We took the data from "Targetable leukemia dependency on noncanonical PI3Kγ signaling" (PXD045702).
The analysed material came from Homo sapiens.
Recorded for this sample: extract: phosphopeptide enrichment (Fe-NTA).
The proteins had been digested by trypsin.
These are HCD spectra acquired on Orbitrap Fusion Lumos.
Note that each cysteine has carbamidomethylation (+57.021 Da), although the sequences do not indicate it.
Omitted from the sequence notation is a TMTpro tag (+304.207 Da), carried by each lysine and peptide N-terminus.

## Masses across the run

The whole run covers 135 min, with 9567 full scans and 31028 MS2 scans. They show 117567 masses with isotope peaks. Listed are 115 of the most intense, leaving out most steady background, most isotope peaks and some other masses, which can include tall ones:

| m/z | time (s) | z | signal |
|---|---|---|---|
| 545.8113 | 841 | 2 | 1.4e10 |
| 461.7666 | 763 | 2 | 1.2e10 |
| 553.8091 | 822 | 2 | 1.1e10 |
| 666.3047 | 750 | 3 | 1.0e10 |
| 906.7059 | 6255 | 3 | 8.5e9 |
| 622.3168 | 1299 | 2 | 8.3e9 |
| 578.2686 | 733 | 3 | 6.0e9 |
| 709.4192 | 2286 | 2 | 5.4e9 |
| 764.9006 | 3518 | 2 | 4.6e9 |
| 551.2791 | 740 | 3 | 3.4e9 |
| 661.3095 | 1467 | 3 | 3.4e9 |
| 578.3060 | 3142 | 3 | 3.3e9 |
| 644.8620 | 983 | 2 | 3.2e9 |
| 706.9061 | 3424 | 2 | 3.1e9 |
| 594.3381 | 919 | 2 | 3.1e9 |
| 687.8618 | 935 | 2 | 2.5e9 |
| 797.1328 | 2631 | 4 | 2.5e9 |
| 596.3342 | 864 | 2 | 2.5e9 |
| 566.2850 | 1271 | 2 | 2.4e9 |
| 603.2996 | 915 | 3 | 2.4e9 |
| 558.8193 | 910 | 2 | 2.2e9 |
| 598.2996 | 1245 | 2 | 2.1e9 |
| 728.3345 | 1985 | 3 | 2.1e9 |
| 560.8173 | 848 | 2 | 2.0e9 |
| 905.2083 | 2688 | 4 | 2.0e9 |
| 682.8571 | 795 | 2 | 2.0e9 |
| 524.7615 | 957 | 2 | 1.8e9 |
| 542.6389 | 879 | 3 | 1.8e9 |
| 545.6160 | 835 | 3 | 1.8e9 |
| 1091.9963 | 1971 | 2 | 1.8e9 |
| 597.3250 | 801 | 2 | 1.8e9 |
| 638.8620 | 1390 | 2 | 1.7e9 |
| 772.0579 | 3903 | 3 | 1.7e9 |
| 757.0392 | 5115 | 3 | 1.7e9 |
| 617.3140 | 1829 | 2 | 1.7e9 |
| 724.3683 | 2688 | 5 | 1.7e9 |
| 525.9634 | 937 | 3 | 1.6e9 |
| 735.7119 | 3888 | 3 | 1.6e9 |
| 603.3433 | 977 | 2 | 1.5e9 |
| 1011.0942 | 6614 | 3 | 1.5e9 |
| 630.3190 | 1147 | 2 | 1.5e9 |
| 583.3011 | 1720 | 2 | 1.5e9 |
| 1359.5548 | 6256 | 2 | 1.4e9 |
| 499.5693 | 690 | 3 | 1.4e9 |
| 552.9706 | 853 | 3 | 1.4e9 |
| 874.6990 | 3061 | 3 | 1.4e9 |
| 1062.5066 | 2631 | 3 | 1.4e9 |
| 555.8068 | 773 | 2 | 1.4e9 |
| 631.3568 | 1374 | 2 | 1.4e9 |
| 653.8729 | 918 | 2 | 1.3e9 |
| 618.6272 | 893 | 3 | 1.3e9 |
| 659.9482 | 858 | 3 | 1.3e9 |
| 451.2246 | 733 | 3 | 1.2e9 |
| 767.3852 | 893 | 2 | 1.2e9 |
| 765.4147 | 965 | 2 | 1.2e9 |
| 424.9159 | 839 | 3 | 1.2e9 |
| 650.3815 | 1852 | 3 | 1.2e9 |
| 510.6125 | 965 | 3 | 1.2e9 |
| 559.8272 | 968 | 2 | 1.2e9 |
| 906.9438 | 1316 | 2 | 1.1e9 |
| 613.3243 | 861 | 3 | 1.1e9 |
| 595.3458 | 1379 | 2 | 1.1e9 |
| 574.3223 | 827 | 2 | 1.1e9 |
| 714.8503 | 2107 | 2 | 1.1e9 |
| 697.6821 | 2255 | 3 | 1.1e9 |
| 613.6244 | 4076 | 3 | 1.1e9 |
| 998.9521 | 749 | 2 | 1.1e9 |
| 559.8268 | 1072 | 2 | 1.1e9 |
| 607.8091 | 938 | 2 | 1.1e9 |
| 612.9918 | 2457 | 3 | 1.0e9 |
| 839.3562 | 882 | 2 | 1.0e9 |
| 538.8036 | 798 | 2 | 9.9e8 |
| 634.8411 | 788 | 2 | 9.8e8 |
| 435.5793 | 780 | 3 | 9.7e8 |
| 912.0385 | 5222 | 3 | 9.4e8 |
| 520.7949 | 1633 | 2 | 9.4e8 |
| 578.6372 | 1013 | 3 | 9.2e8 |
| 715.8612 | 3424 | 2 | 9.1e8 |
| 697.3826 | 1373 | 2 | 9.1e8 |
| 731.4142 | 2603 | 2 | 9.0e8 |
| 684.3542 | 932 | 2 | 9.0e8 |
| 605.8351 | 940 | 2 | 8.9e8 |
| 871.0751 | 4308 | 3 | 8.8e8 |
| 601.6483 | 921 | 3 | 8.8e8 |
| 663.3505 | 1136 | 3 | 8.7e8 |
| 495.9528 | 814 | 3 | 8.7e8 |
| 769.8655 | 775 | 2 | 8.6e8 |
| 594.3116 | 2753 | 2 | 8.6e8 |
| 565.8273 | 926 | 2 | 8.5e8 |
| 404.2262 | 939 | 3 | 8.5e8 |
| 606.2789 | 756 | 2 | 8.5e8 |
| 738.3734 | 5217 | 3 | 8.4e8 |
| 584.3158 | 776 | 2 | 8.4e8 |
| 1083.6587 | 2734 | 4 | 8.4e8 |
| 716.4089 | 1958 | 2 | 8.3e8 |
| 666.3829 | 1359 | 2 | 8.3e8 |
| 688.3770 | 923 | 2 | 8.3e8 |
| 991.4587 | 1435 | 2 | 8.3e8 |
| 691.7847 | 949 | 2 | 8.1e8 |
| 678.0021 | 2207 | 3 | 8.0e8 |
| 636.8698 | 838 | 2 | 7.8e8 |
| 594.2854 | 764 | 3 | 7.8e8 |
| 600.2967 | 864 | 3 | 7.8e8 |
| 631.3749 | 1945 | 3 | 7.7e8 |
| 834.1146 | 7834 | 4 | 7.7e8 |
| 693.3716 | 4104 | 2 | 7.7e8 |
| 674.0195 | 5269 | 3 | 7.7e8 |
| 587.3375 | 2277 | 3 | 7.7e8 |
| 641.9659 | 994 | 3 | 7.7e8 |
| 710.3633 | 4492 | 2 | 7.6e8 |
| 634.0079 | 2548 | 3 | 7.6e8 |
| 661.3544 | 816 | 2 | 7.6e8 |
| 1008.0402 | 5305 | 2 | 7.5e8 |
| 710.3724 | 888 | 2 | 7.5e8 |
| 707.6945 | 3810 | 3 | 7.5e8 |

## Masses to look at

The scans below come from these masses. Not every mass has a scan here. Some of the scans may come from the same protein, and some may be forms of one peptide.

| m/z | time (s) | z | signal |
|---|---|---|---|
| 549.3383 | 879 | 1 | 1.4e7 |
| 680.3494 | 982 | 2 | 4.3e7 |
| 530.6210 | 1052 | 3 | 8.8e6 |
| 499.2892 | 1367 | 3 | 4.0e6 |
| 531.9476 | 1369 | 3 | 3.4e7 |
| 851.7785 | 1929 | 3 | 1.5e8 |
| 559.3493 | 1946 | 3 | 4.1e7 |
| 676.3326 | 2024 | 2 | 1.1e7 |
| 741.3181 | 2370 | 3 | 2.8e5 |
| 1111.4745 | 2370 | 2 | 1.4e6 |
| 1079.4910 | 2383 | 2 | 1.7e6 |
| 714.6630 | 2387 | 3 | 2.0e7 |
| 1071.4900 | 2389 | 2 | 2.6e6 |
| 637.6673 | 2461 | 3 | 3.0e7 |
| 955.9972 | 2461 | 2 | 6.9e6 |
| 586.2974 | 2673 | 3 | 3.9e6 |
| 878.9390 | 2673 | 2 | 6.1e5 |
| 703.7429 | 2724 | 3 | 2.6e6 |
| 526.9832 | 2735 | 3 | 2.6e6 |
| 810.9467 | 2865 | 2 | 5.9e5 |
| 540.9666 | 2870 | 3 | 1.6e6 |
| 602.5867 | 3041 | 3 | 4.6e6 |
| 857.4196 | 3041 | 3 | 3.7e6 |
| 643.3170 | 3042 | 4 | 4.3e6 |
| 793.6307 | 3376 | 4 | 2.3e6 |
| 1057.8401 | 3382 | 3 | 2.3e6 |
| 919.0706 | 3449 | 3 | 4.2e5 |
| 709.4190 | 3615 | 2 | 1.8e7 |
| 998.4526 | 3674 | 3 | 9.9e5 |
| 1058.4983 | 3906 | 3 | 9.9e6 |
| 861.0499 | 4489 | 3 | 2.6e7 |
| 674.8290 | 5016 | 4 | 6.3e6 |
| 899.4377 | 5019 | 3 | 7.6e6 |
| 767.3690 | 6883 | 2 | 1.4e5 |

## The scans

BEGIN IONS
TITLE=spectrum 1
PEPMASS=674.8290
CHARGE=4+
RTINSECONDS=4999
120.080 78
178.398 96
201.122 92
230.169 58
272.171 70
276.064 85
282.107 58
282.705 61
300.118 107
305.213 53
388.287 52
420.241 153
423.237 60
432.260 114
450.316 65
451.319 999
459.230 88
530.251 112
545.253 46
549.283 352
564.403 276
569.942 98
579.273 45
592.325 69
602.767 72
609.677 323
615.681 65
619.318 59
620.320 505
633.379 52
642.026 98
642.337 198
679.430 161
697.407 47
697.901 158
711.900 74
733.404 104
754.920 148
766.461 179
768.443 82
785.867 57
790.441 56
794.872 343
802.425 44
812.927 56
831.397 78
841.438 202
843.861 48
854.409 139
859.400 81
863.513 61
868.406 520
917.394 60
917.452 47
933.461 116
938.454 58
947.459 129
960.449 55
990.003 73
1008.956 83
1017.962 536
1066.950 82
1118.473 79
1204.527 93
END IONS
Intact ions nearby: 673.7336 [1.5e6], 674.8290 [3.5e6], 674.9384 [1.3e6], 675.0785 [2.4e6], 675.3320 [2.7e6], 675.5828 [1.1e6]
Interpretation: DEALS(+79.97)DGDDLRDFPSDLK
Reliability: very strong, 99%
From: DNA repair protein complementing XP-C cells (XPC, Q01831)
Interpreted peaks:
| m/z | ion |
|---|---|
| 451.319 | y1 |
| 1017.962 | b16-H3PO4++ |
| 868.406 | b13-H3PO4++ |
| 620.320 | b3 |
| 549.283 | b2 |
| 794.872 | b12-H3PO4++ |
| 564.403 | y2 |
| 841.438 | y12++ |
| 766.461 | y4 |
| 679.430 | y3 |
| 697.901 | y9++ |
| 420.241 | b1 |
| 933.461 | y14-H3PO4++ |
| 432.260 | y5++ |
| 300.118 | PSD internal |
| 733.404 | b4 |
| 1204.527 | b9-H3PO4 |
| 1066.950 | b16++ |
| 120.080 | imm(F) |
| 990.003 | y15-H3PO4++ |
| 592.325 | a3 |
| 863.513 | y5 |
| 282.705 | y2++ |
| 917.394 | b13++ |
| 282.107 | PSD-H2O internal |
| 812.927 | y11++ |
| 960.449 | b15-H3PO4++ |
| 305.213 | cleaved tag |
| 843.861 | b12++ |
| 917.452 | b6-H3PO4 |
| 802.425 | b5-H3PO4 |

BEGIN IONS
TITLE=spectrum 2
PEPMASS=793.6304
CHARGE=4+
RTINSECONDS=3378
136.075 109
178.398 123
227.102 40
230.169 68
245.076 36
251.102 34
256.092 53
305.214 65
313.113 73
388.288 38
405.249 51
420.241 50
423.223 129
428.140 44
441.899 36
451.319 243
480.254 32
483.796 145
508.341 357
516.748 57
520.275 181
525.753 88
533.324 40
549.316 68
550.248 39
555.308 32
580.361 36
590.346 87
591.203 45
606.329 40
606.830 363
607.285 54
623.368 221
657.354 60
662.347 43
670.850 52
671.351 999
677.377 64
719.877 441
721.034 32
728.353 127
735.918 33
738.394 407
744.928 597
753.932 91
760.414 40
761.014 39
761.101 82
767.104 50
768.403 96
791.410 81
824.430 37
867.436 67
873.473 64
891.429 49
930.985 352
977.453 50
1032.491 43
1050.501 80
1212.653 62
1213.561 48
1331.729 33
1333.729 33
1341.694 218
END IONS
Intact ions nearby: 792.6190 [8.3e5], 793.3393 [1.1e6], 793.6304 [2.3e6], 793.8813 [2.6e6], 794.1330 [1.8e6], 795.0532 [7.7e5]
Interpretation: KNDMDEPPPLDYGS(+79.97)GEDDGK
Reliability: very strong, 99%
From: Chromodomain-helicase-DNA-binding protein 3 (CHD3, Q12873)
Interpreted peaks:
| m/z | ion |
|---|---|
| 671.351 | b6++ |
| 719.877 | b7++ |
| 738.394 | y4 |
| 606.830 | b5++ |
| 508.341 | y2 |
| 930.985 | b11++ |
| 451.319 | y1 |
| 623.368 | y3 |
| 1341.694 | b6 |
| 520.275 | PPPLD internal |
| 483.796 | b3++ |
| 423.223 | PPLD internal |
| 136.075 | imm(Y) |
| 768.403 | b8++ |
| 525.753 | y8-H3PO4++ |
| 1050.501 | y8-H3PO4 |
| 549.316 | b4++ |
| 867.436 | y5 |
| 305.214 | cleaved tag |
| 873.473 | b10++ |
| 1212.653 | b5 |
| 607.285 | y9-H3PO4++ |
| 405.249 | PPPL internal |
| 1213.561 | y9-H3PO4 |
| 662.347 | b6-H2O++ |
| 227.102 | EP internal |
| 245.076 | DE internal |

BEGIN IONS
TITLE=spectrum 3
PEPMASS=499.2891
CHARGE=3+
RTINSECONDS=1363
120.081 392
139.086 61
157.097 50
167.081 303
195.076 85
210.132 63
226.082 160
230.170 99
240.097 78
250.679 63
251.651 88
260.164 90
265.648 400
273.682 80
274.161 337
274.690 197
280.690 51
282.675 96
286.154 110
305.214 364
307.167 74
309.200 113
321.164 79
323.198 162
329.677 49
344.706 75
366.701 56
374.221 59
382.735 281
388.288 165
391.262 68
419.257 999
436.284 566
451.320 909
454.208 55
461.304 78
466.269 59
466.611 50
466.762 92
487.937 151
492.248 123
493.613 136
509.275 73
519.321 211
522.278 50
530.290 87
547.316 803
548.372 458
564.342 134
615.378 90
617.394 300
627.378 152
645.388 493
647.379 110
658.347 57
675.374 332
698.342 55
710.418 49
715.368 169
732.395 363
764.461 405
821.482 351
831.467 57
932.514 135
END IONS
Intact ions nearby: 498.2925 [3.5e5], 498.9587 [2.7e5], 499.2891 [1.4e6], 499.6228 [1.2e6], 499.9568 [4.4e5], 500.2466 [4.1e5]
Interpretation: NQQGFS(-18.01)PK
Reliability: strong, 90%
From: Kinesin-like protein KIF15 (KIF15, Q9NS87)
Interpreted peaks:
| m/z | ion |
|---|---|
| 419.257 | b1 |
| 451.320 | y1 |
| 547.316 | b2 |
| 548.372 | y2 |
| 764.461 | y4 |
| 120.081 | imm(F) |
| 305.214 | cleaved tag |
| 732.395 | b4 |
| 821.482 | y5 |
| 675.374 | b3 |
| 167.081 | S(-18.01)P internal |
| 617.394 | y3 |
| 382.735 | y4++ |
| 519.321 | a2 |
| 274.690 | y2++ |
| 715.368 | b4-NH3 |
| 493.613 | p-NH3+++ |
| 932.514 | y6-NH3 |
| 309.200 | y3++ |
| 647.379 | a3 |
| 466.762 | y6-NH3++ |
| 530.290 | b2-NH3 |
| 391.262 | a1 |
| 139.086 | S(-18.01)P-CO internal |
| 374.221 | y4-NH3++ |
| 466.269 | y6-H2O++ |
| 658.347 | b3-NH3 |

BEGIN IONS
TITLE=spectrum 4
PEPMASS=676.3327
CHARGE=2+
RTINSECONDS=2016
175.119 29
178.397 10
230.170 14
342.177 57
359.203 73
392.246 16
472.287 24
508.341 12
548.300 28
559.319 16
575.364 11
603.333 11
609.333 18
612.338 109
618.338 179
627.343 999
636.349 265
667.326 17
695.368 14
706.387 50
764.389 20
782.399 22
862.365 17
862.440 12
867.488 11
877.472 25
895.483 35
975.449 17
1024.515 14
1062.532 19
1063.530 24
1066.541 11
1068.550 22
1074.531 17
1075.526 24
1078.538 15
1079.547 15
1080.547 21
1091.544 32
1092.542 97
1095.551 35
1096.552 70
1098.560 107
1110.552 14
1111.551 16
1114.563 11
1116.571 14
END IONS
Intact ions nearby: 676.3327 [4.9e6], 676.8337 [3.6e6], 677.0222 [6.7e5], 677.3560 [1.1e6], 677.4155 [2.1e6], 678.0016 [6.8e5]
Interpretation: SSS(+79.97)FSLPSR
Reliability: weak, 60%
Other possibilities: SS(+79.97)SFSLPSR (weak, 40%)
From: Protein FAM53B (FAM53B, Q14153)
Interpreted peaks for the leading candidate:
| m/z | ion |
|---|---|
| 627.343 | p-H3PO4++ |
| 359.203 | y3 |
| 342.177 | y3-NH3 |
| 706.387 | y6 |
| 895.483 | b6-H3PO4 |
| 175.119 | y1 |
| 548.300 | b3-H3PO4 |
| 472.287 | y4 |
| 782.399 | b5-H3PO4 |
| 667.326 | p-H2O++ |
| 862.365 | b5-H2O |
| 975.449 | b6-H2O |
| 559.319 | y5 |
| 392.246 | b1 |
| 695.368 | b4-H3PO4 |
| 862.440 | y8-H3PO4 |

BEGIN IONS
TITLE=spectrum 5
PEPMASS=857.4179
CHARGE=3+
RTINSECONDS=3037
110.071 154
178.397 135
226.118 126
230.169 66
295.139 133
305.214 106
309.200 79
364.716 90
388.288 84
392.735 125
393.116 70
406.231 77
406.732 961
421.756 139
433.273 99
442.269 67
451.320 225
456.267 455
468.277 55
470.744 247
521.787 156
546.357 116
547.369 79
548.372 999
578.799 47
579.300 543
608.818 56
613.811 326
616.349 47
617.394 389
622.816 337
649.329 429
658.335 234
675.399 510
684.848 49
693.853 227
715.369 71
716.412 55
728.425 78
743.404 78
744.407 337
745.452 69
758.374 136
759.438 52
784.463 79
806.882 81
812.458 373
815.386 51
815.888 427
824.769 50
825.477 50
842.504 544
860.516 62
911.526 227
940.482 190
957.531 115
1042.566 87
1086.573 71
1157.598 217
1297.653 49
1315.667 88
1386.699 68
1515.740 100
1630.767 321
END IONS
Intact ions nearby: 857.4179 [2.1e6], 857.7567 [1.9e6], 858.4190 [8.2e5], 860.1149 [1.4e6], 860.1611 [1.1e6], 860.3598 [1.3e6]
Interpretation: QLEHVMDSAAEDPQS(+79.97)PK
Reliability: very strong, 99%
From: Kinesin-like protein KIF15 (KIF15, Q9NS87)
Interpreted peaks:
| m/z | ion |
|---|---|
| 548.372 | y2 |
| 406.732 | b4++ |
| 842.504 | y5-H3PO4 |
| 579.300 | b7++ |
| 675.399 | b3 |
| 456.267 | b5++ |
| 649.329 | b9-H2O++ |
| 815.888 | b12++ |
| 617.394 | y3-H3PO4 |
| 812.458 | b4 |
| 622.816 | b8++ |
| 613.811 | b8-H2O++ |
| 1630.767 | b12 |
| 470.744 | y5++ |
| 658.335 | b9++ |
| 693.853 | b10++ |
| 911.526 | b5 |
| 451.320 | y1 |
| 1157.598 | b7 |
| 940.482 | y5 |
| 521.787 | b6++ |
| 110.071 | imm(H) |
| 421.756 | y5-H3PO4++ |
| 758.374 | b11++ |
| 226.118 | PQ internal |
| 546.357 | b2 |
| 957.531 | y6-H3PO4 |
| 305.214 | cleaved tag |
| 1515.740 | b11 |
| 433.273 | b1 |
| 1315.667 | b9 |
| 1042.566 | b6 |
| 806.882 | b12-H2O++ |
| 309.200 | y3-H3PO4++ |
| 784.463 | a4 |
| 1086.573 | y7-H3PO4 |
| 715.369 | y3 |
| 393.116 | PQS(+79.97) internal |
| 745.452 | y4-H3PO4 |
| 1386.699 | b10 |
| 684.848 | b10-H2O++ |
| 1297.653 | b9-H2O |

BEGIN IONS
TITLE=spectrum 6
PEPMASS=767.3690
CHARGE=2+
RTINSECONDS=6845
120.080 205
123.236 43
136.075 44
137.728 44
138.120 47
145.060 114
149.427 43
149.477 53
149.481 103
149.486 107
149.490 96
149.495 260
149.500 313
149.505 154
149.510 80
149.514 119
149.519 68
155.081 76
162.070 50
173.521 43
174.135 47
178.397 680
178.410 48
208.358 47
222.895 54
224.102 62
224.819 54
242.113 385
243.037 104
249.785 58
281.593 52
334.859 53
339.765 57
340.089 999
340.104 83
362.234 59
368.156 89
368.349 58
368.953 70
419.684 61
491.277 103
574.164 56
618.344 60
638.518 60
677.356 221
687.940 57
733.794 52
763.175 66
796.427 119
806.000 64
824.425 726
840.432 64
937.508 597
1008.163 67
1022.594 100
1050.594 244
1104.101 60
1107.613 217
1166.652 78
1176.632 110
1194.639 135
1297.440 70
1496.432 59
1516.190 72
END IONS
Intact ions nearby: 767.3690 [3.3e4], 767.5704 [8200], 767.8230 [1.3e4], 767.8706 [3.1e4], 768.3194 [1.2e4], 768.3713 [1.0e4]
Interpretation: GEWFLLGSPGS(+79.97)
Reliability: very strong, 99%
From: MMS19 nucleotide excision repair protein homolog (MMS19, Q96T76)
Interpreted peaks:
| m/z | ion |
|---|---|
| 340.089 | y3 |
| 824.425 | b4 |
| 937.508 | b5 |
| 242.113 | y3-H3PO4 |
| 1050.594 | b6 |
| 677.356 | b3 |
| 1107.613 | b7 |
| 120.080 | imm(F) |
| 1194.639 | b8 |
| 796.427 | a4 |
| 145.060 | y2-H3PO4 |
| 1176.632 | b8-H2O |
| 243.037 | y2 |
| 491.277 | b2 |
| 1022.594 | a6 |
| 1166.652 | a8 |
| 155.081 | PG internal |
| 362.234 | b1 |

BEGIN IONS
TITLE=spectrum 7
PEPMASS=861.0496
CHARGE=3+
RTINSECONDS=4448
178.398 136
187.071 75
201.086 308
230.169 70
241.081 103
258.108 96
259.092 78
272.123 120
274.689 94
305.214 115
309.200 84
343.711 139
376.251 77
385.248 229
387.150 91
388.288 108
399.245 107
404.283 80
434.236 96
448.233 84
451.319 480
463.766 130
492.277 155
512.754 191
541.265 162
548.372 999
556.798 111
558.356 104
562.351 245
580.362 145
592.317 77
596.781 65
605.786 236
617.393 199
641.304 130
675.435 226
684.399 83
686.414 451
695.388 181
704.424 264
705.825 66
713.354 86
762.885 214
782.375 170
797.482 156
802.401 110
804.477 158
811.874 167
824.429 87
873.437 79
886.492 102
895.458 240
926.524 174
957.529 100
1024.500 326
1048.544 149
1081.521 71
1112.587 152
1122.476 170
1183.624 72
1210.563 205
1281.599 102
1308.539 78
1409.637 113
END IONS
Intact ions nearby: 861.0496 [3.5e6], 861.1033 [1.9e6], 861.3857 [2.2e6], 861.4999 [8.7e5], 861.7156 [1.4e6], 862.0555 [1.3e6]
Interpretation: EEEEEYEEEGEEEGEK
Reliability: very weak, 30%
From: Chromodomain-helicase-DNA-binding protein 3 (CHD3, Q12873), if the peptide is right
Interpreted peaks:
| m/z | ion |
|---|---|
| 451.319 | y1 |
| 1024.500 | y6 |
| 562.351 | y2-H2O |
| 895.458 | y5 |
| 605.786 | y8++ |
| 1210.563 | y8 |
| 512.754 | y6++ |
| 541.265 | y7++ |
| 580.362 | y2 |
| 305.214 | cleaved tag |
| 448.233 | y5++ |
| 1081.521 | y7 |
| 596.781 | y8-H2O++ |

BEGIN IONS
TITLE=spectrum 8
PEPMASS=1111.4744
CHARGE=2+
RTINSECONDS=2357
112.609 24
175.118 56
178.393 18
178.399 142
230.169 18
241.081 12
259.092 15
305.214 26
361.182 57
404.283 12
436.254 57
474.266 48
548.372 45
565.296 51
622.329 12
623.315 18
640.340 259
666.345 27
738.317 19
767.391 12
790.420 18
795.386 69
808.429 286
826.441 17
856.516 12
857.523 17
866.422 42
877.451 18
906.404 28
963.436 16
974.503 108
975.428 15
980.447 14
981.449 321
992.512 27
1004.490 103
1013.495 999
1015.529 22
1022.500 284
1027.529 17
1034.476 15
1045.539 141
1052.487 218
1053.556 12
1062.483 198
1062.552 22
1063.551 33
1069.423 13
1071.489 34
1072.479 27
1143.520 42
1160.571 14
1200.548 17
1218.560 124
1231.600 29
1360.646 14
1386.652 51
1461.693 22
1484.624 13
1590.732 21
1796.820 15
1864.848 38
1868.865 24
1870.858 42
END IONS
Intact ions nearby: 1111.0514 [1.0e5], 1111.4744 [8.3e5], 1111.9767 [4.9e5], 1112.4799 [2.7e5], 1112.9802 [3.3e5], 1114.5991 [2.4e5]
Interpretation: METEADAPS(+79.97)PAPS(+79.97)LGER
Reliability: very strong, 99%
From: Chromodomain-helicase-DNA-binding protein 3 (CHD3, Q12873)
Interpreted peaks:
| m/z | ion |
|---|---|
| 981.449 | b6 |
| 808.429 | y8-H3PO4 |
| 640.340 | y6-H3PO4 |
| 1052.487 | b7 |
| 1062.483 | p-H3PO4++ |
| 1218.560 | b9-H3PO4 |
| 795.386 | b4 |
| 361.182 | y3 |
| 436.254 | b1 |
| 175.118 | y1 |
| 1386.652 | b11-H3PO4 |
| 565.296 | b2 |
| 474.266 | y4 |
| 866.422 | b5 |
| 1143.520 | y11-H3PO4 |
| 906.404 | y8 |
| 666.345 | b3 |
| 1072.479 | y10-H3PO4 |
| 305.214 | cleaved tag |
| 738.317 | y6 |
| 963.436 | b6-H2O |
| 975.428 | y9-H3PO4 |
| 1034.476 | b7-H2O |
| 1484.624 | b11 |
| 767.391 | a4 |

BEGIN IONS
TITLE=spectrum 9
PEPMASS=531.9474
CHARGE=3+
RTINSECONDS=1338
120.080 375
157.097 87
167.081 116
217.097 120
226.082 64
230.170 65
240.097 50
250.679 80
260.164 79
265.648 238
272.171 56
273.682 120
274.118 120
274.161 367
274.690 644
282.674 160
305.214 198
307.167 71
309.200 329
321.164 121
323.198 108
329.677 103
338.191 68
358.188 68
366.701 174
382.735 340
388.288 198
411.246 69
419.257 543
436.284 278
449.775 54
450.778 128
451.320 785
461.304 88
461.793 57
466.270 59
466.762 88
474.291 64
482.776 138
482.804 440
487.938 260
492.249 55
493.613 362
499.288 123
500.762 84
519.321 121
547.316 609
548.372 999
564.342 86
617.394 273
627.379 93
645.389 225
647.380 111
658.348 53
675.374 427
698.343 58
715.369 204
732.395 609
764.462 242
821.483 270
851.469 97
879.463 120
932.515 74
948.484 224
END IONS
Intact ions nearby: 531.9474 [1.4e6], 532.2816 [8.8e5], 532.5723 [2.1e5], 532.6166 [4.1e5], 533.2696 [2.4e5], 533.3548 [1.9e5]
Against scan 3, the neutral mass is about 97.97 Da heavier. Recurring here: that scan's b1, b2, b3, b4, y1, y2 and y2++. Moved by the same mass, divided by the ion's charge: that scan's y3 to 715.369, y3++ to 358.188.
Interpretation: NQQGFS(+79.97)PK
Reliability: very strong, 99%
From: Kinesin-like protein KIF15 (KIF15, Q9NS87)
Interpreted peaks:
| m/z | ion |
|---|---|
| 548.372 | y2 |
| 451.320 | y1 |
| 274.690 | y2++ |
| 547.316 | b2 |
| 732.395 | b4 |
| 419.257 | b1 |
| 675.374 | b3 |
| 120.080 | imm(F) |
| 382.735 | y4-H3PO4++ |
| 309.200 | y3-H3PO4++ |
| 617.394 | y3-H3PO4 |
| 821.483 | y5-H3PO4 |
| 764.462 | y4-H3PO4 |
| 948.484 | b6-H3PO4 |
| 715.369 | y3 |
| 305.214 | cleaved tag |
| 499.288 | p-H3PO4+++ |
| 519.321 | a2 |
| 879.463 | b5 |
| 647.380 | a3 |
| 851.469 | a5 |
| 411.246 | y5-H3PO4++ |
| 358.188 | y3++ |
| 698.343 | y3-NH3 |
| 658.348 | b3-NH3 |

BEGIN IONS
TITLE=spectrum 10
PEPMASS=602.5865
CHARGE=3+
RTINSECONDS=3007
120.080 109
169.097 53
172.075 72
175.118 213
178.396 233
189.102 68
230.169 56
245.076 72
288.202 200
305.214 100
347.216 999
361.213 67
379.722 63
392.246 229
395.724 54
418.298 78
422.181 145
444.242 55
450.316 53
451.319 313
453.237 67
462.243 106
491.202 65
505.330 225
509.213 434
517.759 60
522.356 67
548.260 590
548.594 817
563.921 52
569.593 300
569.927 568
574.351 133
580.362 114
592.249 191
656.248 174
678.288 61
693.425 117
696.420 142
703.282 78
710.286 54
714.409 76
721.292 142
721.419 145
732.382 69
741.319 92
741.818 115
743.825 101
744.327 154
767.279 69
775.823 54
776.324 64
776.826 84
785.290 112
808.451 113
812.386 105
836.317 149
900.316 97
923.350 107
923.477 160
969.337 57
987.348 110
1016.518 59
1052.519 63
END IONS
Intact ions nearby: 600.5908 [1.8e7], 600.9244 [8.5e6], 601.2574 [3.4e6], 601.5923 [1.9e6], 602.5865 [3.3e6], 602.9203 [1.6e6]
Interpretation: SLS(+79.97)FSDEM(+15.99)SSCR
Reliability: very strong, 98%
From: Protein FAM53B (FAM53B, Q14153)
Interpreted peaks:
| m/z | ion |
|---|---|
| 569.927 | p-H3PO4+++ |
| 509.213 | y4 |
| 392.246 | b1 |
| 505.330 | b2 |
| 175.118 | y1 |
| 592.249 | y5-CH4SO |
| 656.248 | y5 |
| 923.477 | b6-H3PO4 |
| 836.317 | y7-CH4SO |
| 721.419 | b4-H3PO4 |
| 422.181 | y3 |
| 721.292 | y6-CH4SO |
| 574.351 | b3-H3PO4 |
| 808.451 | b5-H3PO4 |
| 785.290 | y6 |
| 987.348 | y8 |
| 120.080 | imm(F) |
| 923.350 | y8-CH4SO |
| 305.214 | cleaved tag |
| 900.316 | y7 |
| 767.279 | y6-H2O |
| 491.202 | y4-H2O |
| 1052.519 | b7-H3PO4 |
| 969.337 | y8-H2O |

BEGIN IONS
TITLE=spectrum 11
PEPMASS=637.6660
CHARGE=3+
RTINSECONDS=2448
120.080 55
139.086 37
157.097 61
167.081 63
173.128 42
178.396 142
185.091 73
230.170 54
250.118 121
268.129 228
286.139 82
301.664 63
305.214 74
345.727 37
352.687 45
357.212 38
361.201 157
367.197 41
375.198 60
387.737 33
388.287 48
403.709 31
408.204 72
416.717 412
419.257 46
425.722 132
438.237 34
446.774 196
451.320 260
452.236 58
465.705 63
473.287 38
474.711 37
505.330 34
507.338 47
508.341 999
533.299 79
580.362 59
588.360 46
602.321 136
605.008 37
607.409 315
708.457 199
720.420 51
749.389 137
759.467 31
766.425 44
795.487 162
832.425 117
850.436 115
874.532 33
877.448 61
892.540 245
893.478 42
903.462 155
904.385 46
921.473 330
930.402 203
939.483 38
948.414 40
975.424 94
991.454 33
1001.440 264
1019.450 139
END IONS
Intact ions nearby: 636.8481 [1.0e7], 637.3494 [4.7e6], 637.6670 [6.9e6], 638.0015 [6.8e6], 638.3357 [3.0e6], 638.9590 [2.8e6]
Interpretation: NNS(+79.97)FTAPSTVGK
Reliability: very strong, 99%
From: Poly(A)-specific ribonuclease PARN (PARN, O95453)
Interpreted peaks:
| m/z | ion |
|---|---|
| 508.341 | y2 |
| 921.473 | b6-H3PO4 |
| 607.409 | y3 |
| 1001.440 | b6-H2O |
| 451.320 | y1 |
| 892.540 | y6 |
| 268.129 | PST-H2O internal |
| 930.402 | b5-H2O |
| 708.457 | y4 |
| 446.774 | y6++ |
| 795.487 | y5 |
| 1019.450 | b6 |
| 749.389 | b4-H3PO4 |
| 602.321 | b3-H3PO4 |
| 850.436 | b5-H3PO4 |
| 286.139 | PST internal |
| 533.299 | b2 |
| 305.214 | cleaved tag |
| 185.091 | PS internal |
| 167.081 | PS-H2O internal |
| 157.097 | VG internal |
| 120.080 | imm(F) |
| 419.257 | b1 |
| 948.414 | b5 |
| 473.287 | y7-H2O++ |
| 605.008 | p-H3PO4+++ |
| 345.727 | y4-H2O++ |
| 874.532 | y6-H2O |
| 991.454 | a6 |

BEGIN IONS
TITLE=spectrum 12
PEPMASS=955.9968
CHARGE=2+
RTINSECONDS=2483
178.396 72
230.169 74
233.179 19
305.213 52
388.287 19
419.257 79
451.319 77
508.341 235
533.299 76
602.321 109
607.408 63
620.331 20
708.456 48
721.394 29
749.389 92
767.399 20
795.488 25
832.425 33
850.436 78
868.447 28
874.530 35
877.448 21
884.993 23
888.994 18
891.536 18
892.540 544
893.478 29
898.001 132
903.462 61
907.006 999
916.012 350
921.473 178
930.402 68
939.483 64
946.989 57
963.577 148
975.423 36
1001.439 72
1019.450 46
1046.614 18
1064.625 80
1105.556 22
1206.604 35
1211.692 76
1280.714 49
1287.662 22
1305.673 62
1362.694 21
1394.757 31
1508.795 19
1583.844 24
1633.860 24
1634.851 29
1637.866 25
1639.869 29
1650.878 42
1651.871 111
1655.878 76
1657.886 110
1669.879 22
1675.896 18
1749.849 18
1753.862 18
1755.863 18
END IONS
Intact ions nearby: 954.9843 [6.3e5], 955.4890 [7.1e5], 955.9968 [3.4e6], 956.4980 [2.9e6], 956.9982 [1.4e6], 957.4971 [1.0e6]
Same neutral mass as scan 11, in a different charge state. Shared peaks include that scan's b2, b6, y1, y2, y3, y4, y5 and y6.
Interpretation: NNS(+79.97)FTAPSTVGK
Reliability: very strong, 98%
From: Poly(A)-specific ribonuclease PARN (PARN, O95453)
Interpreted peaks:
| m/z | ion |
|---|---|
| 907.006 | p-H3PO4++ |
| 892.540 | y6 |
| 508.341 | y2 |
| 921.473 | b6-H3PO4 |
| 963.577 | y7 |
| 602.321 | b3-H3PO4 |
| 749.389 | b4-H3PO4 |
| 1064.625 | y8 |
| 419.257 | b1 |
| 850.436 | b5-H3PO4 |
| 451.319 | y1 |
| 533.299 | b2 |
| 1211.692 | y9 |
| 1001.439 | b6-H2O |
| 930.402 | b5-H2O |
| 607.408 | y3 |
| 1305.673 | b10-H3PO4 |
| 946.989 | p-H2O++ |
| 305.213 | cleaved tag |
| 1280.714 | y10-H3PO4 |
| 708.456 | y4 |
| 1019.450 | b6 |
| 874.530 | y6-H2O |
| 1206.604 | b9-H3PO4 |
| 1394.757 | y11-H3PO4 |
| 795.488 | y5 |
| 1105.556 | b8-H3PO4 |
| 1362.694 | b11-H3PO4 |
| 1046.614 | y8-H2O |

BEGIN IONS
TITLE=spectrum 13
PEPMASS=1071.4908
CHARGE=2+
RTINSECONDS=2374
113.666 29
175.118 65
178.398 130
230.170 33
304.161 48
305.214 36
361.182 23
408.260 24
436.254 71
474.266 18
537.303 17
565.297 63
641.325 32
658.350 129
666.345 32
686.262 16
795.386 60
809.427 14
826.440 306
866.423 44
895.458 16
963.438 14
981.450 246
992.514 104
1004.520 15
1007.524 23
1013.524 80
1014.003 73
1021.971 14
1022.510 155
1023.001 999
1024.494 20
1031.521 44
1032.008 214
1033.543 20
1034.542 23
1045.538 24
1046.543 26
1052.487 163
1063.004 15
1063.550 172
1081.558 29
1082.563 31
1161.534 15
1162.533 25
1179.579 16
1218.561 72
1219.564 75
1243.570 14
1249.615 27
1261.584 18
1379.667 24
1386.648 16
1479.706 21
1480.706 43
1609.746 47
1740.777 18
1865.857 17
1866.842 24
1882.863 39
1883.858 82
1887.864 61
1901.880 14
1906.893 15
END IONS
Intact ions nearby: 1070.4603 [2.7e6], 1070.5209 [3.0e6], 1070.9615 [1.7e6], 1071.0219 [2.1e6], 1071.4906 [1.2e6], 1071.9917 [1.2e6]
Compared with scan 8, this peptide measures about 79.97 Da lighter. The peaks in common include that scan's b3, b4, b5, b6, b7, y1, y3 and y4. Moved by the same mass: that scan's y6 to 658.350, y8 to 826.440.
Interpretation: METEADAPS(+79.97)PAPSLGER
Reliability: very strong, 99%
From: Chromodomain-helicase-DNA-binding protein 3 (CHD3, Q12873)
Interpreted peaks:
| m/z | ion |
|---|---|
| 826.440 | y8 |
| 981.450 | b6 |
| 1063.550 | y11-H3PO4 |
| 1052.487 | b7 |
| 1022.510 | p-H3PO4++ |
| 658.350 | y6 |
| 992.514 | y10-H3PO4 |
| 1219.564 | b9-H3PO4 isotope |
| 1218.561 | b9-H3PO4 |
| 436.254 | b1 |
| 175.118 | y1 |
| 565.297 | b2 |
| 795.386 | b4 |
| 304.161 | y2 |
| 866.423 | b5 |
| 305.214 | cleaved tag |
| 666.345 | b3 |
| 641.325 | y6-NH3 |
| 1249.615 | y13-H3PO4 |
| 408.260 | a1 |
| 361.182 | y3 |
| 1479.706 | y15-H3PO4 |
| 1024.494 | a7 |
| 474.266 | y4 |
| 537.303 | a2 |
| 895.458 | y9-H3PO4 |
| 1386.648 | b11-H3PO4 |
| 1161.534 | y11 |
| 963.438 | b6-H2O |

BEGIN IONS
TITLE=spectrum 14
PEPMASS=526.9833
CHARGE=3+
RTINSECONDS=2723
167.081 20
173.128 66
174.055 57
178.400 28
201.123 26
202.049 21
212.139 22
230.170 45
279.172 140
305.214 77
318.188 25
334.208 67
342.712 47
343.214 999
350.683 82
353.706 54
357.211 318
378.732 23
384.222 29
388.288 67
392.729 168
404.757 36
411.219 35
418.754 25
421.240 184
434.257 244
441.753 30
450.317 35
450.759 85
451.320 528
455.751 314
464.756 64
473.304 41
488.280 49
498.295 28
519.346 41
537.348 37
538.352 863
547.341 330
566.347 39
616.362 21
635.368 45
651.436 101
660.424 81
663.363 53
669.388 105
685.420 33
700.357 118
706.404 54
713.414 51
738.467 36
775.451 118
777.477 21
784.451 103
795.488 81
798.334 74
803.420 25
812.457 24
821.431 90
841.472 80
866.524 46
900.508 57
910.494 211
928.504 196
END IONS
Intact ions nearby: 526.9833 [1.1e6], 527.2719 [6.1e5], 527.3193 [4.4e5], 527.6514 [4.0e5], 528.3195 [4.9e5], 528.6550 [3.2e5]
Interpretation: ELS(-18.01)PAGSISK
Reliability: strong, 85%
From: Poly(A)-specific ribonuclease PARN (PARN, O95453)
Interpreted peaks:
| m/z | ion |
|---|---|
| 538.352 | y2 |
| 451.320 | y1 |
| 547.341 | b2 |
| 434.257 | b1 |
| 910.494 | b7-H2O |
| 928.504 | b7 |
| 784.451 | b5 |
| 651.436 | y3 |
| 795.488 | y5 |
| 841.472 | b6 |
| 305.214 | cleaved tag |
| 173.128 | SI-CO internal |
| 900.508 | a7 |
| 713.414 | b4 |
| 866.524 | y6 |
| 519.346 | a2 |
| 738.467 | y4 |
| 685.420 | a4 |
| 201.123 | SI internal |
| 616.362 | b3 |
| 777.477 | y5-H2O |
| 167.081 | S(-18.01)P internal |

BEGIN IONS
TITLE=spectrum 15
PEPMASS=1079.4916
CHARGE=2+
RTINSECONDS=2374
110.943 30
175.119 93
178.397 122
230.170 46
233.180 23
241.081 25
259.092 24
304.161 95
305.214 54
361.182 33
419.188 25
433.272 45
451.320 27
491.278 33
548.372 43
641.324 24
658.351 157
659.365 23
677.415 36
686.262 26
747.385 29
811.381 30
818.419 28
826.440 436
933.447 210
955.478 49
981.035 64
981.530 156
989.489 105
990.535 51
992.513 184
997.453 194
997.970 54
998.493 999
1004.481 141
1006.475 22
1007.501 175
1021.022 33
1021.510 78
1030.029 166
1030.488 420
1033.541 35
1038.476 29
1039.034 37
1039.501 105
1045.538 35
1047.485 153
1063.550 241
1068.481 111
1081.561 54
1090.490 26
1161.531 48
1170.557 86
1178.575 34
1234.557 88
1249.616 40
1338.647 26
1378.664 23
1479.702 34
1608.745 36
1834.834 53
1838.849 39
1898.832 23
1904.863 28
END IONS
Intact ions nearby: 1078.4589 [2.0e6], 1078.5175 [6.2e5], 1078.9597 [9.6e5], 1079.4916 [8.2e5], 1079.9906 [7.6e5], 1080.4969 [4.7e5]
Against scan 13, this peptide measures about 16.00 Da heavier. Shared peaks include scan 13's y1, y2, y3, y6, y8 and y11. Moved by the same mass: that scan's b4 to 811.381, b6 to 997.453, b7 to 1068.481.
Interpretation: M(+15.99)ETEADAPS(+79.97)PAPSLGER
Reliability: very strong, 99%
From: Chromodomain-helicase-DNA-binding protein 3 (CHD3, Q12873)
Interpreted peaks:
| m/z | ion |
|---|---|
| 826.440 | y8 |
| 1063.550 | y11-H3PO4 |
| 933.447 | b6-CH4SO |
| 997.453 | b6 |
| 992.513 | y10-H3PO4 |
| 658.351 | y6 |
| 1047.485 | p-CH4SO++ |
| 1004.481 | b7-CH4SO |
| 1068.481 | b7 |
| 304.161 | y2 |
| 175.119 | y1 |
| 1234.557 | b9-H3PO4 |
| 305.214 | cleaved tag |
| 1161.531 | y11 |
| 1249.616 | y13-H3PO4 |
| 1608.745 | y16-H3PO4 |
| 1479.702 | y15-H3PO4 |
| 1178.575 | y12-H3PO4 |
| 361.182 | y3 |
| 811.381 | b4 |
| 747.385 | b4-CH4SO |
| 818.419 | b5-CH4SO |
| 1090.490 | y10 |
| 641.324 | y6-NH3 |
| 1378.664 | y14-H3PO4 |

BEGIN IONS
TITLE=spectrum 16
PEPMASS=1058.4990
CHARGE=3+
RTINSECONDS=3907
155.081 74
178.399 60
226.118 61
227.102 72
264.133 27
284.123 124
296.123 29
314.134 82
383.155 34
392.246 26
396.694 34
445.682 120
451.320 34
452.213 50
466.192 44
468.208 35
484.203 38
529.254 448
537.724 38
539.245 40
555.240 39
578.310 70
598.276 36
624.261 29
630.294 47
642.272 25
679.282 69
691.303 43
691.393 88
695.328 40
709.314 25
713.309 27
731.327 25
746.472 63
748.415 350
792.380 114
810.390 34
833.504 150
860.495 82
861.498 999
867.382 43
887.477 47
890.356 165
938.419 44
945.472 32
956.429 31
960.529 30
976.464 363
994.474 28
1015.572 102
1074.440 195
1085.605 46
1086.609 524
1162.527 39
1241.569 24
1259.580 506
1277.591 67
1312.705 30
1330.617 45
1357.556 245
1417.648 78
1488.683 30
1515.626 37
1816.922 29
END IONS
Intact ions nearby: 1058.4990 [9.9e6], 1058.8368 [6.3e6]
Interpretation: SGELGLPGAPESSTASAPGEPSPPS(+79.97)PPCR
Reliability: very strong, 99%
From: DDB1- and CUL4-associated factor 10 (DCAF10, Q5QP82)
Interpreted peaks:
| m/z | ion |
|---|---|
| 861.498 | b6 |
| 1086.609 | b9 |
| 1259.580 | y12-H3PO4 |
| 529.254 | y4 |
| 976.464 | y9-H3PO4 |
| 748.415 | b5 |
| 1357.556 | y12 |
| 1074.440 | y9 |
| 890.356 | y7 |
| 833.504 | a6 |
| 284.123 | PGE internal |
| 445.682 | y7++ |
| 792.380 | y7-H3PO4 |
| 1015.572 | b8 |
| 691.393 | b4 |
| 314.134 | PES internal |
| 1417.648 | y14-H3PO4 |
| 155.081 | PG internal |
| 227.102 | PE internal |
| 578.310 | b3 |
| 679.282 | y12++ |
| 226.118 | PGA internal |
| 452.213 | PGAPE internal |
| 630.294 | y12-H3PO4++ |
| 1330.617 | y13-H3PO4 |
| 539.245 | PGAPES internal |
| 695.328 | y6-H3PO4 |
| 1162.527 | y11-H3PO4 |
| 537.724 | y9++ |
| 1515.626 | y14 |
| 598.276 | y5-H3PO4 |
| 468.208 | PGEPS internal |
| 396.694 | y7-H3PO4++ |
| 1488.683 | y15-H3PO4 |
| 1312.705 | b11 |
| 296.123 | PES-H2O internal |
| 1816.922 | b17 |
| 392.246 | b1 |

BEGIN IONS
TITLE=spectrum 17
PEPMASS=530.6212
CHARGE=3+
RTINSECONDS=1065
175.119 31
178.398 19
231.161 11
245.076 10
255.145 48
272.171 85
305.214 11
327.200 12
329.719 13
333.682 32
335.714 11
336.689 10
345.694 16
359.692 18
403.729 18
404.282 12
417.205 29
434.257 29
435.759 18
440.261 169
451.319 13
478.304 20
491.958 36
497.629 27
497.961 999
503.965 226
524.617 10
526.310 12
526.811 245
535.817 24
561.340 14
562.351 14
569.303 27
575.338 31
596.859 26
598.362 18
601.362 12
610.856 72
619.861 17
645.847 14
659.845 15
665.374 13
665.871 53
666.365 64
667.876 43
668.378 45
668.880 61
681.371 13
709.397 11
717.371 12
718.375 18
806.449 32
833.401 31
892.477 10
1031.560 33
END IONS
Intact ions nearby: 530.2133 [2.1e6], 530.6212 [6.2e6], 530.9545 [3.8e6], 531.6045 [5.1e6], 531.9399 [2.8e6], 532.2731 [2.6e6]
Interpretation: RPGAPSLS(+79.97)PAPR
Reliability: strong, 95%
Other possibilities: RPGAPS(+79.97)LSPAPR (very weak, 5%)
From: DDB1- and CUL4-associated factor 10 (DCAF10, Q5QP82)
Interpreted peaks for the leading candidate:
| m/z | ion |
|---|---|
| 497.961 | p-H3PO4+++ |
| 526.811 | b8-H3PO4++ |
| 440.261 | y4 |
| 272.171 | y2 |
| 610.856 | b10-H3PO4++ |
| 255.145 | y2-NH3 |
| 1031.560 | y11-H3PO4 |
| 806.449 | y8-H3PO4 |
| 175.119 | y1 |
| 575.338 | b9-H3PO4++ |
| 435.759 | b6++ |
| 403.729 | y8-H3PO4++ |
| 598.362 | b3-NH3 |
| 659.845 | b10++ |
| 231.161 | b1++ |
| 305.214 | cleaved tag |
| 709.397 | y7-H3PO4 |
| 524.617 | p-H2O+++ |

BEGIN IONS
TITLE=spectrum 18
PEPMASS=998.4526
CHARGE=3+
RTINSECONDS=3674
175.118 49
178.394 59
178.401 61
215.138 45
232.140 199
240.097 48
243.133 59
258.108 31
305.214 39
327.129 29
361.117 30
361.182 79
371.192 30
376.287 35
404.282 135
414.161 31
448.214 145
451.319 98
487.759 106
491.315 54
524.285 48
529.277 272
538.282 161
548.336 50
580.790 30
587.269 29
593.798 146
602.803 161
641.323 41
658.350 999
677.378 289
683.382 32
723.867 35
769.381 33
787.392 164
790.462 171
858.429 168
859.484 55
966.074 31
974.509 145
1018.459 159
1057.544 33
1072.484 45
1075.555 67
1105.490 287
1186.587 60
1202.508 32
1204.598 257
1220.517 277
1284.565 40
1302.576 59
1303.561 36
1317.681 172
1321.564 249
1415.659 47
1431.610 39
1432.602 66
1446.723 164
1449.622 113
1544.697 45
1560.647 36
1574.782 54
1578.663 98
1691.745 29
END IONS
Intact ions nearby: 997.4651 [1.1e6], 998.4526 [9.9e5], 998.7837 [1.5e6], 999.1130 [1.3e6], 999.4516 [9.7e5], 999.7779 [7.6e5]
Interpretation: VSGEIS(+79.97)DTELEQTDSCAEPLSEGR
Reliability: strong, 90%
From: Poly(A)-specific ribonuclease PARN (PARN, O95453)
Interpreted peaks:
| m/z | ion |
|---|---|
| 658.350 | y6 |
| 677.378 | b4 |
| 1105.490 | y10 |
| 1220.517 | y11 |
| 1204.598 | b9-H3PO4 |
| 1321.564 | y12 |
| 232.140 | y2 |
| 1317.681 | b10-H3PO4 |
| 790.462 | b5 |
| 858.429 | y8 |
| 1446.723 | b11-H3PO4 |
| 787.392 | y7 |
| 1018.459 | y9 |
| 448.214 | y4 |
| 974.509 | b7-H3PO4 |
| 404.282 | b1 |
| 1449.622 | y13 |
| 1578.663 | y14 |
| 361.182 | y3 |
| 1075.555 | b8-H3PO4 |
| 1432.602 | y13-NH3 |
| 1302.576 | b9 |
| 243.133 | EI internal |
| 859.484 | b6-H3PO4 |
| 491.315 | b2 |
| 1574.782 | b12-H3PO4 |
| 548.336 | b3 |
| 175.118 | y1 |
| 240.097 | EQ-H2O internal |
| 1415.659 | b10 |
| 1544.697 | b11 |
| 215.138 | EI-CO internal |
| 1072.484 | b7 |
| 641.323 | y6-NH3 |
| 1284.565 | b9-H2O |
| 305.214 | cleaved tag |
| 1431.610 | y13-H2O |
| 1303.561 | y12-H2O |
| 1560.647 | y14-H2O |
| 376.287 | a1 |
| 769.381 | y7-H2O |
| 1202.508 | y11-H2O |
| 258.108 | EQ internal |
| 361.117 | CAE internal |
| 371.192 | LEQ internal |
| 1691.745 | y15 |

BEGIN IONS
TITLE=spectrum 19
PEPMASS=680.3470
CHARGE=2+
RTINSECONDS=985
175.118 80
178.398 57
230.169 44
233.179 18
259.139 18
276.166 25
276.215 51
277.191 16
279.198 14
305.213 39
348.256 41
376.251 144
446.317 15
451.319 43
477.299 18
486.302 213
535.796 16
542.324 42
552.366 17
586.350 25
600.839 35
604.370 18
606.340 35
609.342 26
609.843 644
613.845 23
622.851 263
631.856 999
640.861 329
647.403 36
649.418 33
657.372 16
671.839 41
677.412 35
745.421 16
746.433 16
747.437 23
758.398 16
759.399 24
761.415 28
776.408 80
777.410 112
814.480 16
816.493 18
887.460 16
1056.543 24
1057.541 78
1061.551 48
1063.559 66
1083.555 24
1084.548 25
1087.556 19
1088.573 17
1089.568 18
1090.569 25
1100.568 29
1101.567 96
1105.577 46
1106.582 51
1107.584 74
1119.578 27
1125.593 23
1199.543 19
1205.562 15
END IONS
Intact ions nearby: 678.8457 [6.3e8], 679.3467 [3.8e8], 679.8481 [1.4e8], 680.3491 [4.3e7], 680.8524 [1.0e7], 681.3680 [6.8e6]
Interpretation: ATETS(+79.97)PLTR
Reliability: strong, 90%
Other possibilities: ATET(+79.97)SPLTR (very weak, 5%)
From: Kinesin-like protein KIF21B (KIF21B, O75037)
Interpreted peaks for the leading candidate:
| m/z | ion |
|---|---|
| 486.302 | y4 |
| 376.251 | b1 |
| 776.408 | b5-H3PO4 |
| 175.118 | y1 |
| 348.256 | a1 |
| 305.213 | cleaved tag |
| 606.340 | b3 |
| 276.166 | y2 |
| 259.139 | y2-NH3 |
| 477.299 | b2 |

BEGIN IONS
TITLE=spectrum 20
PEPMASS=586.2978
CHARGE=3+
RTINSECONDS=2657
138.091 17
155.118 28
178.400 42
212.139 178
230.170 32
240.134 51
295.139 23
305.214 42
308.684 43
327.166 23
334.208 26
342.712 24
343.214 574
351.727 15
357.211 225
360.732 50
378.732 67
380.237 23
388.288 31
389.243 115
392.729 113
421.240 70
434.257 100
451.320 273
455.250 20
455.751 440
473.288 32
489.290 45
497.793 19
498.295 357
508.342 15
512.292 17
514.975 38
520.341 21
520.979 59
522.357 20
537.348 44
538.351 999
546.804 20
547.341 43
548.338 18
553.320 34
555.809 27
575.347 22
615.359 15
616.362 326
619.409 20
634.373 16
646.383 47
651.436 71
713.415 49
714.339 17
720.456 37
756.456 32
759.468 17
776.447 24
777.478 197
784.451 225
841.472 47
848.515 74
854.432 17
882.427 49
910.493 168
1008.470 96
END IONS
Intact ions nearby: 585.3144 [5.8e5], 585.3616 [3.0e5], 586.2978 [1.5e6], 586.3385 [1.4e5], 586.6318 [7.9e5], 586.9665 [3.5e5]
Compared with scan 14, the neutral mass is about 177.94 Da heavier. The peaks in common include that scan's b1, b2, y1, y2 and y3.
Interpretation: ELS(+79.97)PAGS(+79.97)ISK
Reliability: very strong, 99%
From: Poly(A)-specific ribonuclease PARN (PARN, O95453)
Interpreted peaks:
| m/z | ion |
|---|---|
| 538.351 | y2 |
| 616.362 | b3-H3PO4 |
| 451.320 | y1 |
| 784.451 | b5-H3PO4 |
| 777.478 | y5-H3PO4 |
| 389.243 | y5-H3PO4++ |
| 434.257 | b1 |
| 1008.470 | b7-H3PO4 |
| 848.515 | y6-H3PO4 |
| 651.436 | y3 |
| 360.732 | y4-H3PO4++ |
| 882.427 | b5 |
| 713.415 | b4-H3PO4 |
| 841.472 | b6-H3PO4 |
| 547.341 | b2 |
| 305.214 | cleaved tag |
| 720.456 | y4-H3PO4 |
| 473.288 | y7-H3PO4++ |
| 520.341 | y2-H2O |
| 714.339 | b3 |
| 854.432 | a5 |

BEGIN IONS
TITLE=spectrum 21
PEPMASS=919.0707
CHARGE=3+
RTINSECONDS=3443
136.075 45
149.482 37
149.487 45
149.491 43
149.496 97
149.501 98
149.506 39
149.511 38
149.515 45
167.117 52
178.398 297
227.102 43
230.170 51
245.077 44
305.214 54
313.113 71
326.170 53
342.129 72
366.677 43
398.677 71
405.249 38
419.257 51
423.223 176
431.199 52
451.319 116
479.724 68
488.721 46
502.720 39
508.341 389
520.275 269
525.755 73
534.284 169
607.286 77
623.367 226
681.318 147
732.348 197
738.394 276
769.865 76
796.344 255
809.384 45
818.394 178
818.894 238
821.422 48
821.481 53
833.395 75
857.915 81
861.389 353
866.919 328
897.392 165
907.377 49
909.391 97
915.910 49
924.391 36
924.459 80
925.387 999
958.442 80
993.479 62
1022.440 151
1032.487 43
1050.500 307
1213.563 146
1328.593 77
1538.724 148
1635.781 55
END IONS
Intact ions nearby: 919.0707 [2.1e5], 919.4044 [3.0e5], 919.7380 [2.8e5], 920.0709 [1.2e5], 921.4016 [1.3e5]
Compared with scan 2, the neutral mass is about 416.30 Da lighter. Shared peaks include that scan's y1, y2, y3 and y4. Shifted by that mass: scan 2's b5 to 796.344 (b4 here), b6 to 925.387 (b5 here).
Interpretation: NDM(+15.99)DEPPPLDYGS(+79.97)GEDDGK
Reliability: very strong, 99%
From: Chromodomain-helicase-DNA-binding protein 3 (CHD3, Q12873)
Interpreted peaks:
| m/z | ion |
|---|---|
| 925.387 | b5 |
| 508.341 | y2 |
| 861.389 | b5-CH4SO |
| 866.919 | y14-H3PO4++ |
| 1050.500 | y8-H3PO4 |
| 738.394 | y4 |
| 520.275 | PPPLD internal |
| 796.344 | b4 |
| 818.894 | y13-H3PO4++ isotope |
| 623.367 | y3 |
| 732.348 | b4-CH4SO |
| 818.394 | y13-H3PO4++ |
| 423.223 | PPLD internal |
| 534.284 | b2 |
| 897.392 | a5 |
| 1022.440 | b6 |
| 1538.724 | y12-H3PO4 |
| 681.318 | b3 |
| 1213.563 | y9-H3PO4 |
| 451.319 | y1 |
| 924.459 | y6 |
| 958.442 | b6-CH4SO |
| 1328.593 | y10-H3PO4 |
| 607.286 | y9-H3PO4++ |
| 769.865 | y12-H3PO4++ |
| 525.755 | y8-H3PO4++ |
| 342.129 | DEP internal |
| 993.479 | y7-H3PO4 |
| 1635.781 | y13-H3PO4 |
| 305.214 | cleaved tag |
| 326.170 | PLD internal |
| 419.257 | b1 |
| 907.377 | b5-H2O |
| 915.910 | y14++ |
| 136.075 | imm(Y) |
| 245.077 | DE internal |
| 227.102 | EP internal |
| 405.249 | PPPL internal |

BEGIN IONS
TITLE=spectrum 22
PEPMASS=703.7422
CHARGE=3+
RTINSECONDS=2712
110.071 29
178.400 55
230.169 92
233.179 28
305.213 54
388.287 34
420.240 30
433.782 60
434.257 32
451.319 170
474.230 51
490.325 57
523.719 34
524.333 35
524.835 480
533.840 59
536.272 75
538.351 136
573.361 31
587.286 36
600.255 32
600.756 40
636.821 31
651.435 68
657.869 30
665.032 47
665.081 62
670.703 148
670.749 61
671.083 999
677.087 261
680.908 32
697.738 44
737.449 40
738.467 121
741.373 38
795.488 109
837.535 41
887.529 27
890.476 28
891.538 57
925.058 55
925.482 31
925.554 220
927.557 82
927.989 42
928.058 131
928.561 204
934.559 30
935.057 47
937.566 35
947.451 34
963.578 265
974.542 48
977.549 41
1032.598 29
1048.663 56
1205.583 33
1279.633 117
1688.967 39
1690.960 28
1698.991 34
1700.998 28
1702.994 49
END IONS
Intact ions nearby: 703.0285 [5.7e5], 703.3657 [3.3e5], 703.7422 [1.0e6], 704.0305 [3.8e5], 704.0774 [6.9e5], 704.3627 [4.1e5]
Relative to scan 20, this peptide measures about 352.33 Da heavier. The peaks in common include that scan's y1, y2 and y3.
Interpretation: KELS(+79.97)PAGSISK
Reliability: very strong, 99%
From: Poly(A)-specific ribonuclease PARN (PARN, O95453)
Interpreted peaks:
| m/z | ion |
|---|---|
| 671.083 | p-H3PO4+++ |
| 524.835 | b4-H3PO4++ |
| 963.578 | y7 |
| 451.319 | y1 |
| 538.351 | y2 |
| 738.467 | y4 |
| 795.488 | y5 |
| 651.435 | y3 |
| 433.782 | b2++ |
| 490.325 | b3++ |
| 1048.663 | b4-H3PO4 |
| 305.213 | cleaved tag |
| 697.738 | p-H2O+++ |
| 737.449 | b9-H3PO4++ |
| 680.908 | b8-H3PO4++ |
| 573.361 | b5-H3PO4++ |
| 657.869 | b6++ |
| 1032.598 | y8-H3PO4 |

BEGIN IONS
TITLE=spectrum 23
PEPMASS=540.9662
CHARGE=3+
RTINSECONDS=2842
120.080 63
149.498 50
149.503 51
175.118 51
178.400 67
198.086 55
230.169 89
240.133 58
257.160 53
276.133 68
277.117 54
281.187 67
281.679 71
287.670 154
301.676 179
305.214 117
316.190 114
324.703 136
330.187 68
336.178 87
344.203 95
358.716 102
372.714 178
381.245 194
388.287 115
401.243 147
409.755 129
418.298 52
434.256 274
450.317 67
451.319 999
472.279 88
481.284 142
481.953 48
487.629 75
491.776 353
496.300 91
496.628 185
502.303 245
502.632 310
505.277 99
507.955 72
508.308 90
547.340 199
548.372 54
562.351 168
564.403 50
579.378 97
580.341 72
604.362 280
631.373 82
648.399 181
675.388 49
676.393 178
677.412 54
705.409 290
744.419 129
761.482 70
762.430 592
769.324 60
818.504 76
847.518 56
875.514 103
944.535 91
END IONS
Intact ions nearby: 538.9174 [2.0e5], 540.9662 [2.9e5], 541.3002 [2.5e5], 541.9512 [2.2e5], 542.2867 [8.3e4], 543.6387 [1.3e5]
Interpretation: ELGTGLS(+79.97)QK
Reliability: very strong, 99%
From: DNA topoisomerase 2-binding protein 1 (TOPBP1, Q92547)
Interpreted peaks:
| m/z | ion |
|---|---|
| 451.319 | y1 |
| 762.430 | b5 |
| 705.409 | b4 |
| 604.362 | b3 |
| 434.256 | b1 |
| 547.340 | b2 |
| 381.245 | y4-H3PO4++ |
| 648.399 | y3-H3PO4 |
| 562.351 | y2-NH3 |
| 324.703 | y3-H3PO4++ |
| 744.419 | b5-H2O |
| 409.755 | y5-H3PO4++ |
| 305.214 | cleaved tag |
| 875.514 | b6 |
| 579.378 | y2 |
| 944.535 | b7-H3PO4 |
| 508.308 | p-H3PO4+++ |
| 818.504 | y5-H3PO4 |
| 281.679 | y2-NH3++ |
| 761.482 | y4-H3PO4 |
| 847.518 | a6 |
| 677.412 | a4 |

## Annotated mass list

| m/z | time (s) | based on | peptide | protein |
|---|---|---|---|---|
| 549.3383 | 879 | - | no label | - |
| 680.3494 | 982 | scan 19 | ATETS(+79.97)PLTR (site uncertain) | KIF21B |
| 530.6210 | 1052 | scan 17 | RPGAPSLS(+79.97)PAPR (site uncertain) | DCAF10 |
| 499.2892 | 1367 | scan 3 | NQQGFS(-18.01)PK | KIF15 |
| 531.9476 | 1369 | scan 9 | NQQGFS(+79.97)PK | KIF15 |
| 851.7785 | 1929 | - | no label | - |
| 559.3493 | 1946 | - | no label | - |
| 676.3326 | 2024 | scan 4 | SSS(+79.97)FSLPSR (site uncertain) | FAM53B |
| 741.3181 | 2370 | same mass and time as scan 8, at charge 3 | METEADAPS(+79.97)PAPS(+79.97)LGER | CHD3 |
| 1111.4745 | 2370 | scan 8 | METEADAPS(+79.97)PAPS(+79.97)LGER | CHD3 |
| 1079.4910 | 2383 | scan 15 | M(+15.99)ETEADAPS(+79.97)PAPSLGER | CHD3 |
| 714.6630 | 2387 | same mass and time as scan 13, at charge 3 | METEADAPS(+79.97)PAPSLGER | CHD3 |
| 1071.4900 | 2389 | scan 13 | METEADAPS(+79.97)PAPSLGER | CHD3 |
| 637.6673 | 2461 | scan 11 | NNS(+79.97)FTAPSTVGK | PARN |
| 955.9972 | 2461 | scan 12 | NNS(+79.97)FTAPSTVGK | PARN |
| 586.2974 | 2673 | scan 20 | ELS(+79.97)PAGS(+79.97)ISK | PARN |
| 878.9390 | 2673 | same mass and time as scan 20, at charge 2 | ELS(+79.97)PAGS(+79.97)ISK | PARN |
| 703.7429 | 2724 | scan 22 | KELS(+79.97)PAGSISK | PARN |
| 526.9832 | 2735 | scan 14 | ELS(-18.01)PAGSISK | PARN |
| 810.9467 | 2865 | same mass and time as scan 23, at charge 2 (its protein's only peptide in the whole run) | ELGTGLS(+79.97)QK | TOPBP1 (rests on one peptide) |
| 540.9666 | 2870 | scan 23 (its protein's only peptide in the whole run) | ELGTGLS(+79.97)QK | TOPBP1 (rests on one peptide) |
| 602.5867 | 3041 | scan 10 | SLS(+79.97)FSDEM(+15.99)SSCR | FAM53B |
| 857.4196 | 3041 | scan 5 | QLEHVMDSAAEDPQS(+79.97)PK | KIF15 |
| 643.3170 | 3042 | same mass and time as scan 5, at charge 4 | QLEHVMDSAAEDPQS(+79.97)PK | KIF15 |
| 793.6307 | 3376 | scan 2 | KNDMDEPPPLDYGS(+79.97)GEDDGK | CHD3 |
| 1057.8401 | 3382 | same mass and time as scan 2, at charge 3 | KNDMDEPPPLDYGS(+79.97)GEDDGK | CHD3 |
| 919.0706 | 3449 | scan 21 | NDM(+15.99)DEPPPLDYGS(+79.97)GEDDGK | CHD3 |
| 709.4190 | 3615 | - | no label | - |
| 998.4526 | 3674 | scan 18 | VSGEIS(+79.97)DTELEQTDSCAEPLSEGR | PARN |
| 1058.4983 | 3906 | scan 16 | SGELGLPGAPESSTASAPGEPSPPS(+79.97)PPCR | DCAF10 |
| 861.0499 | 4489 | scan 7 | EEEEEYEEEGEEEGEK (only a guess) | CHD3, if the peptide is right |
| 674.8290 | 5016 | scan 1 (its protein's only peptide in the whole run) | DEALS(+79.97)DGDDLRDFPSDLK | XPC (rests on one peptide) |
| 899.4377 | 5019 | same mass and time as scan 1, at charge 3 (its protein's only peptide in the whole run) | DEALS(+79.97)DGDDLRDFPSDLK | XPC (rests on one peptide) |
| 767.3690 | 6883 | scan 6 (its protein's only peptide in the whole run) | GEWFLLGSPGS(+79.97) | MMS19 (rests on one peptide) |

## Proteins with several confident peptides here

- Scans 2, 8, 13, 15 and 21: 3 peptides of Chromodomain-helicase-DNA-binding protein 3 (CHD3, Q12873). These scans cover residues 584-603 and 1593-1609 of its 2000 residues. Scan 7 may belong here too.
- Scans 3, 5 and 9: 2 peptides of Kinesin-like protein KIF15 (KIF15, Q9NS87). These scans cover residues 563-570 and 1127-1143 of its 1388 residues.
- Scans 4 and 10: 2 peptides of Protein FAM53B (FAM53B, Q14153). These scans cover residues 116-127 and 165-173 of its 422 residues.
- Scans 11, 12, 14, 18, 20 and 22: 4 peptides of Poly(A)-specific ribonuclease PARN (PARN, O95453). These scans cover residues 555-566, 582-605 and 616-626 of its 639 residues.
- Scans 16 and 17: 2 peptides of DDB1- and CUL4-associated factor 10 (DCAF10, Q5QP82). These scans cover residues 56-96 of its 559 residues.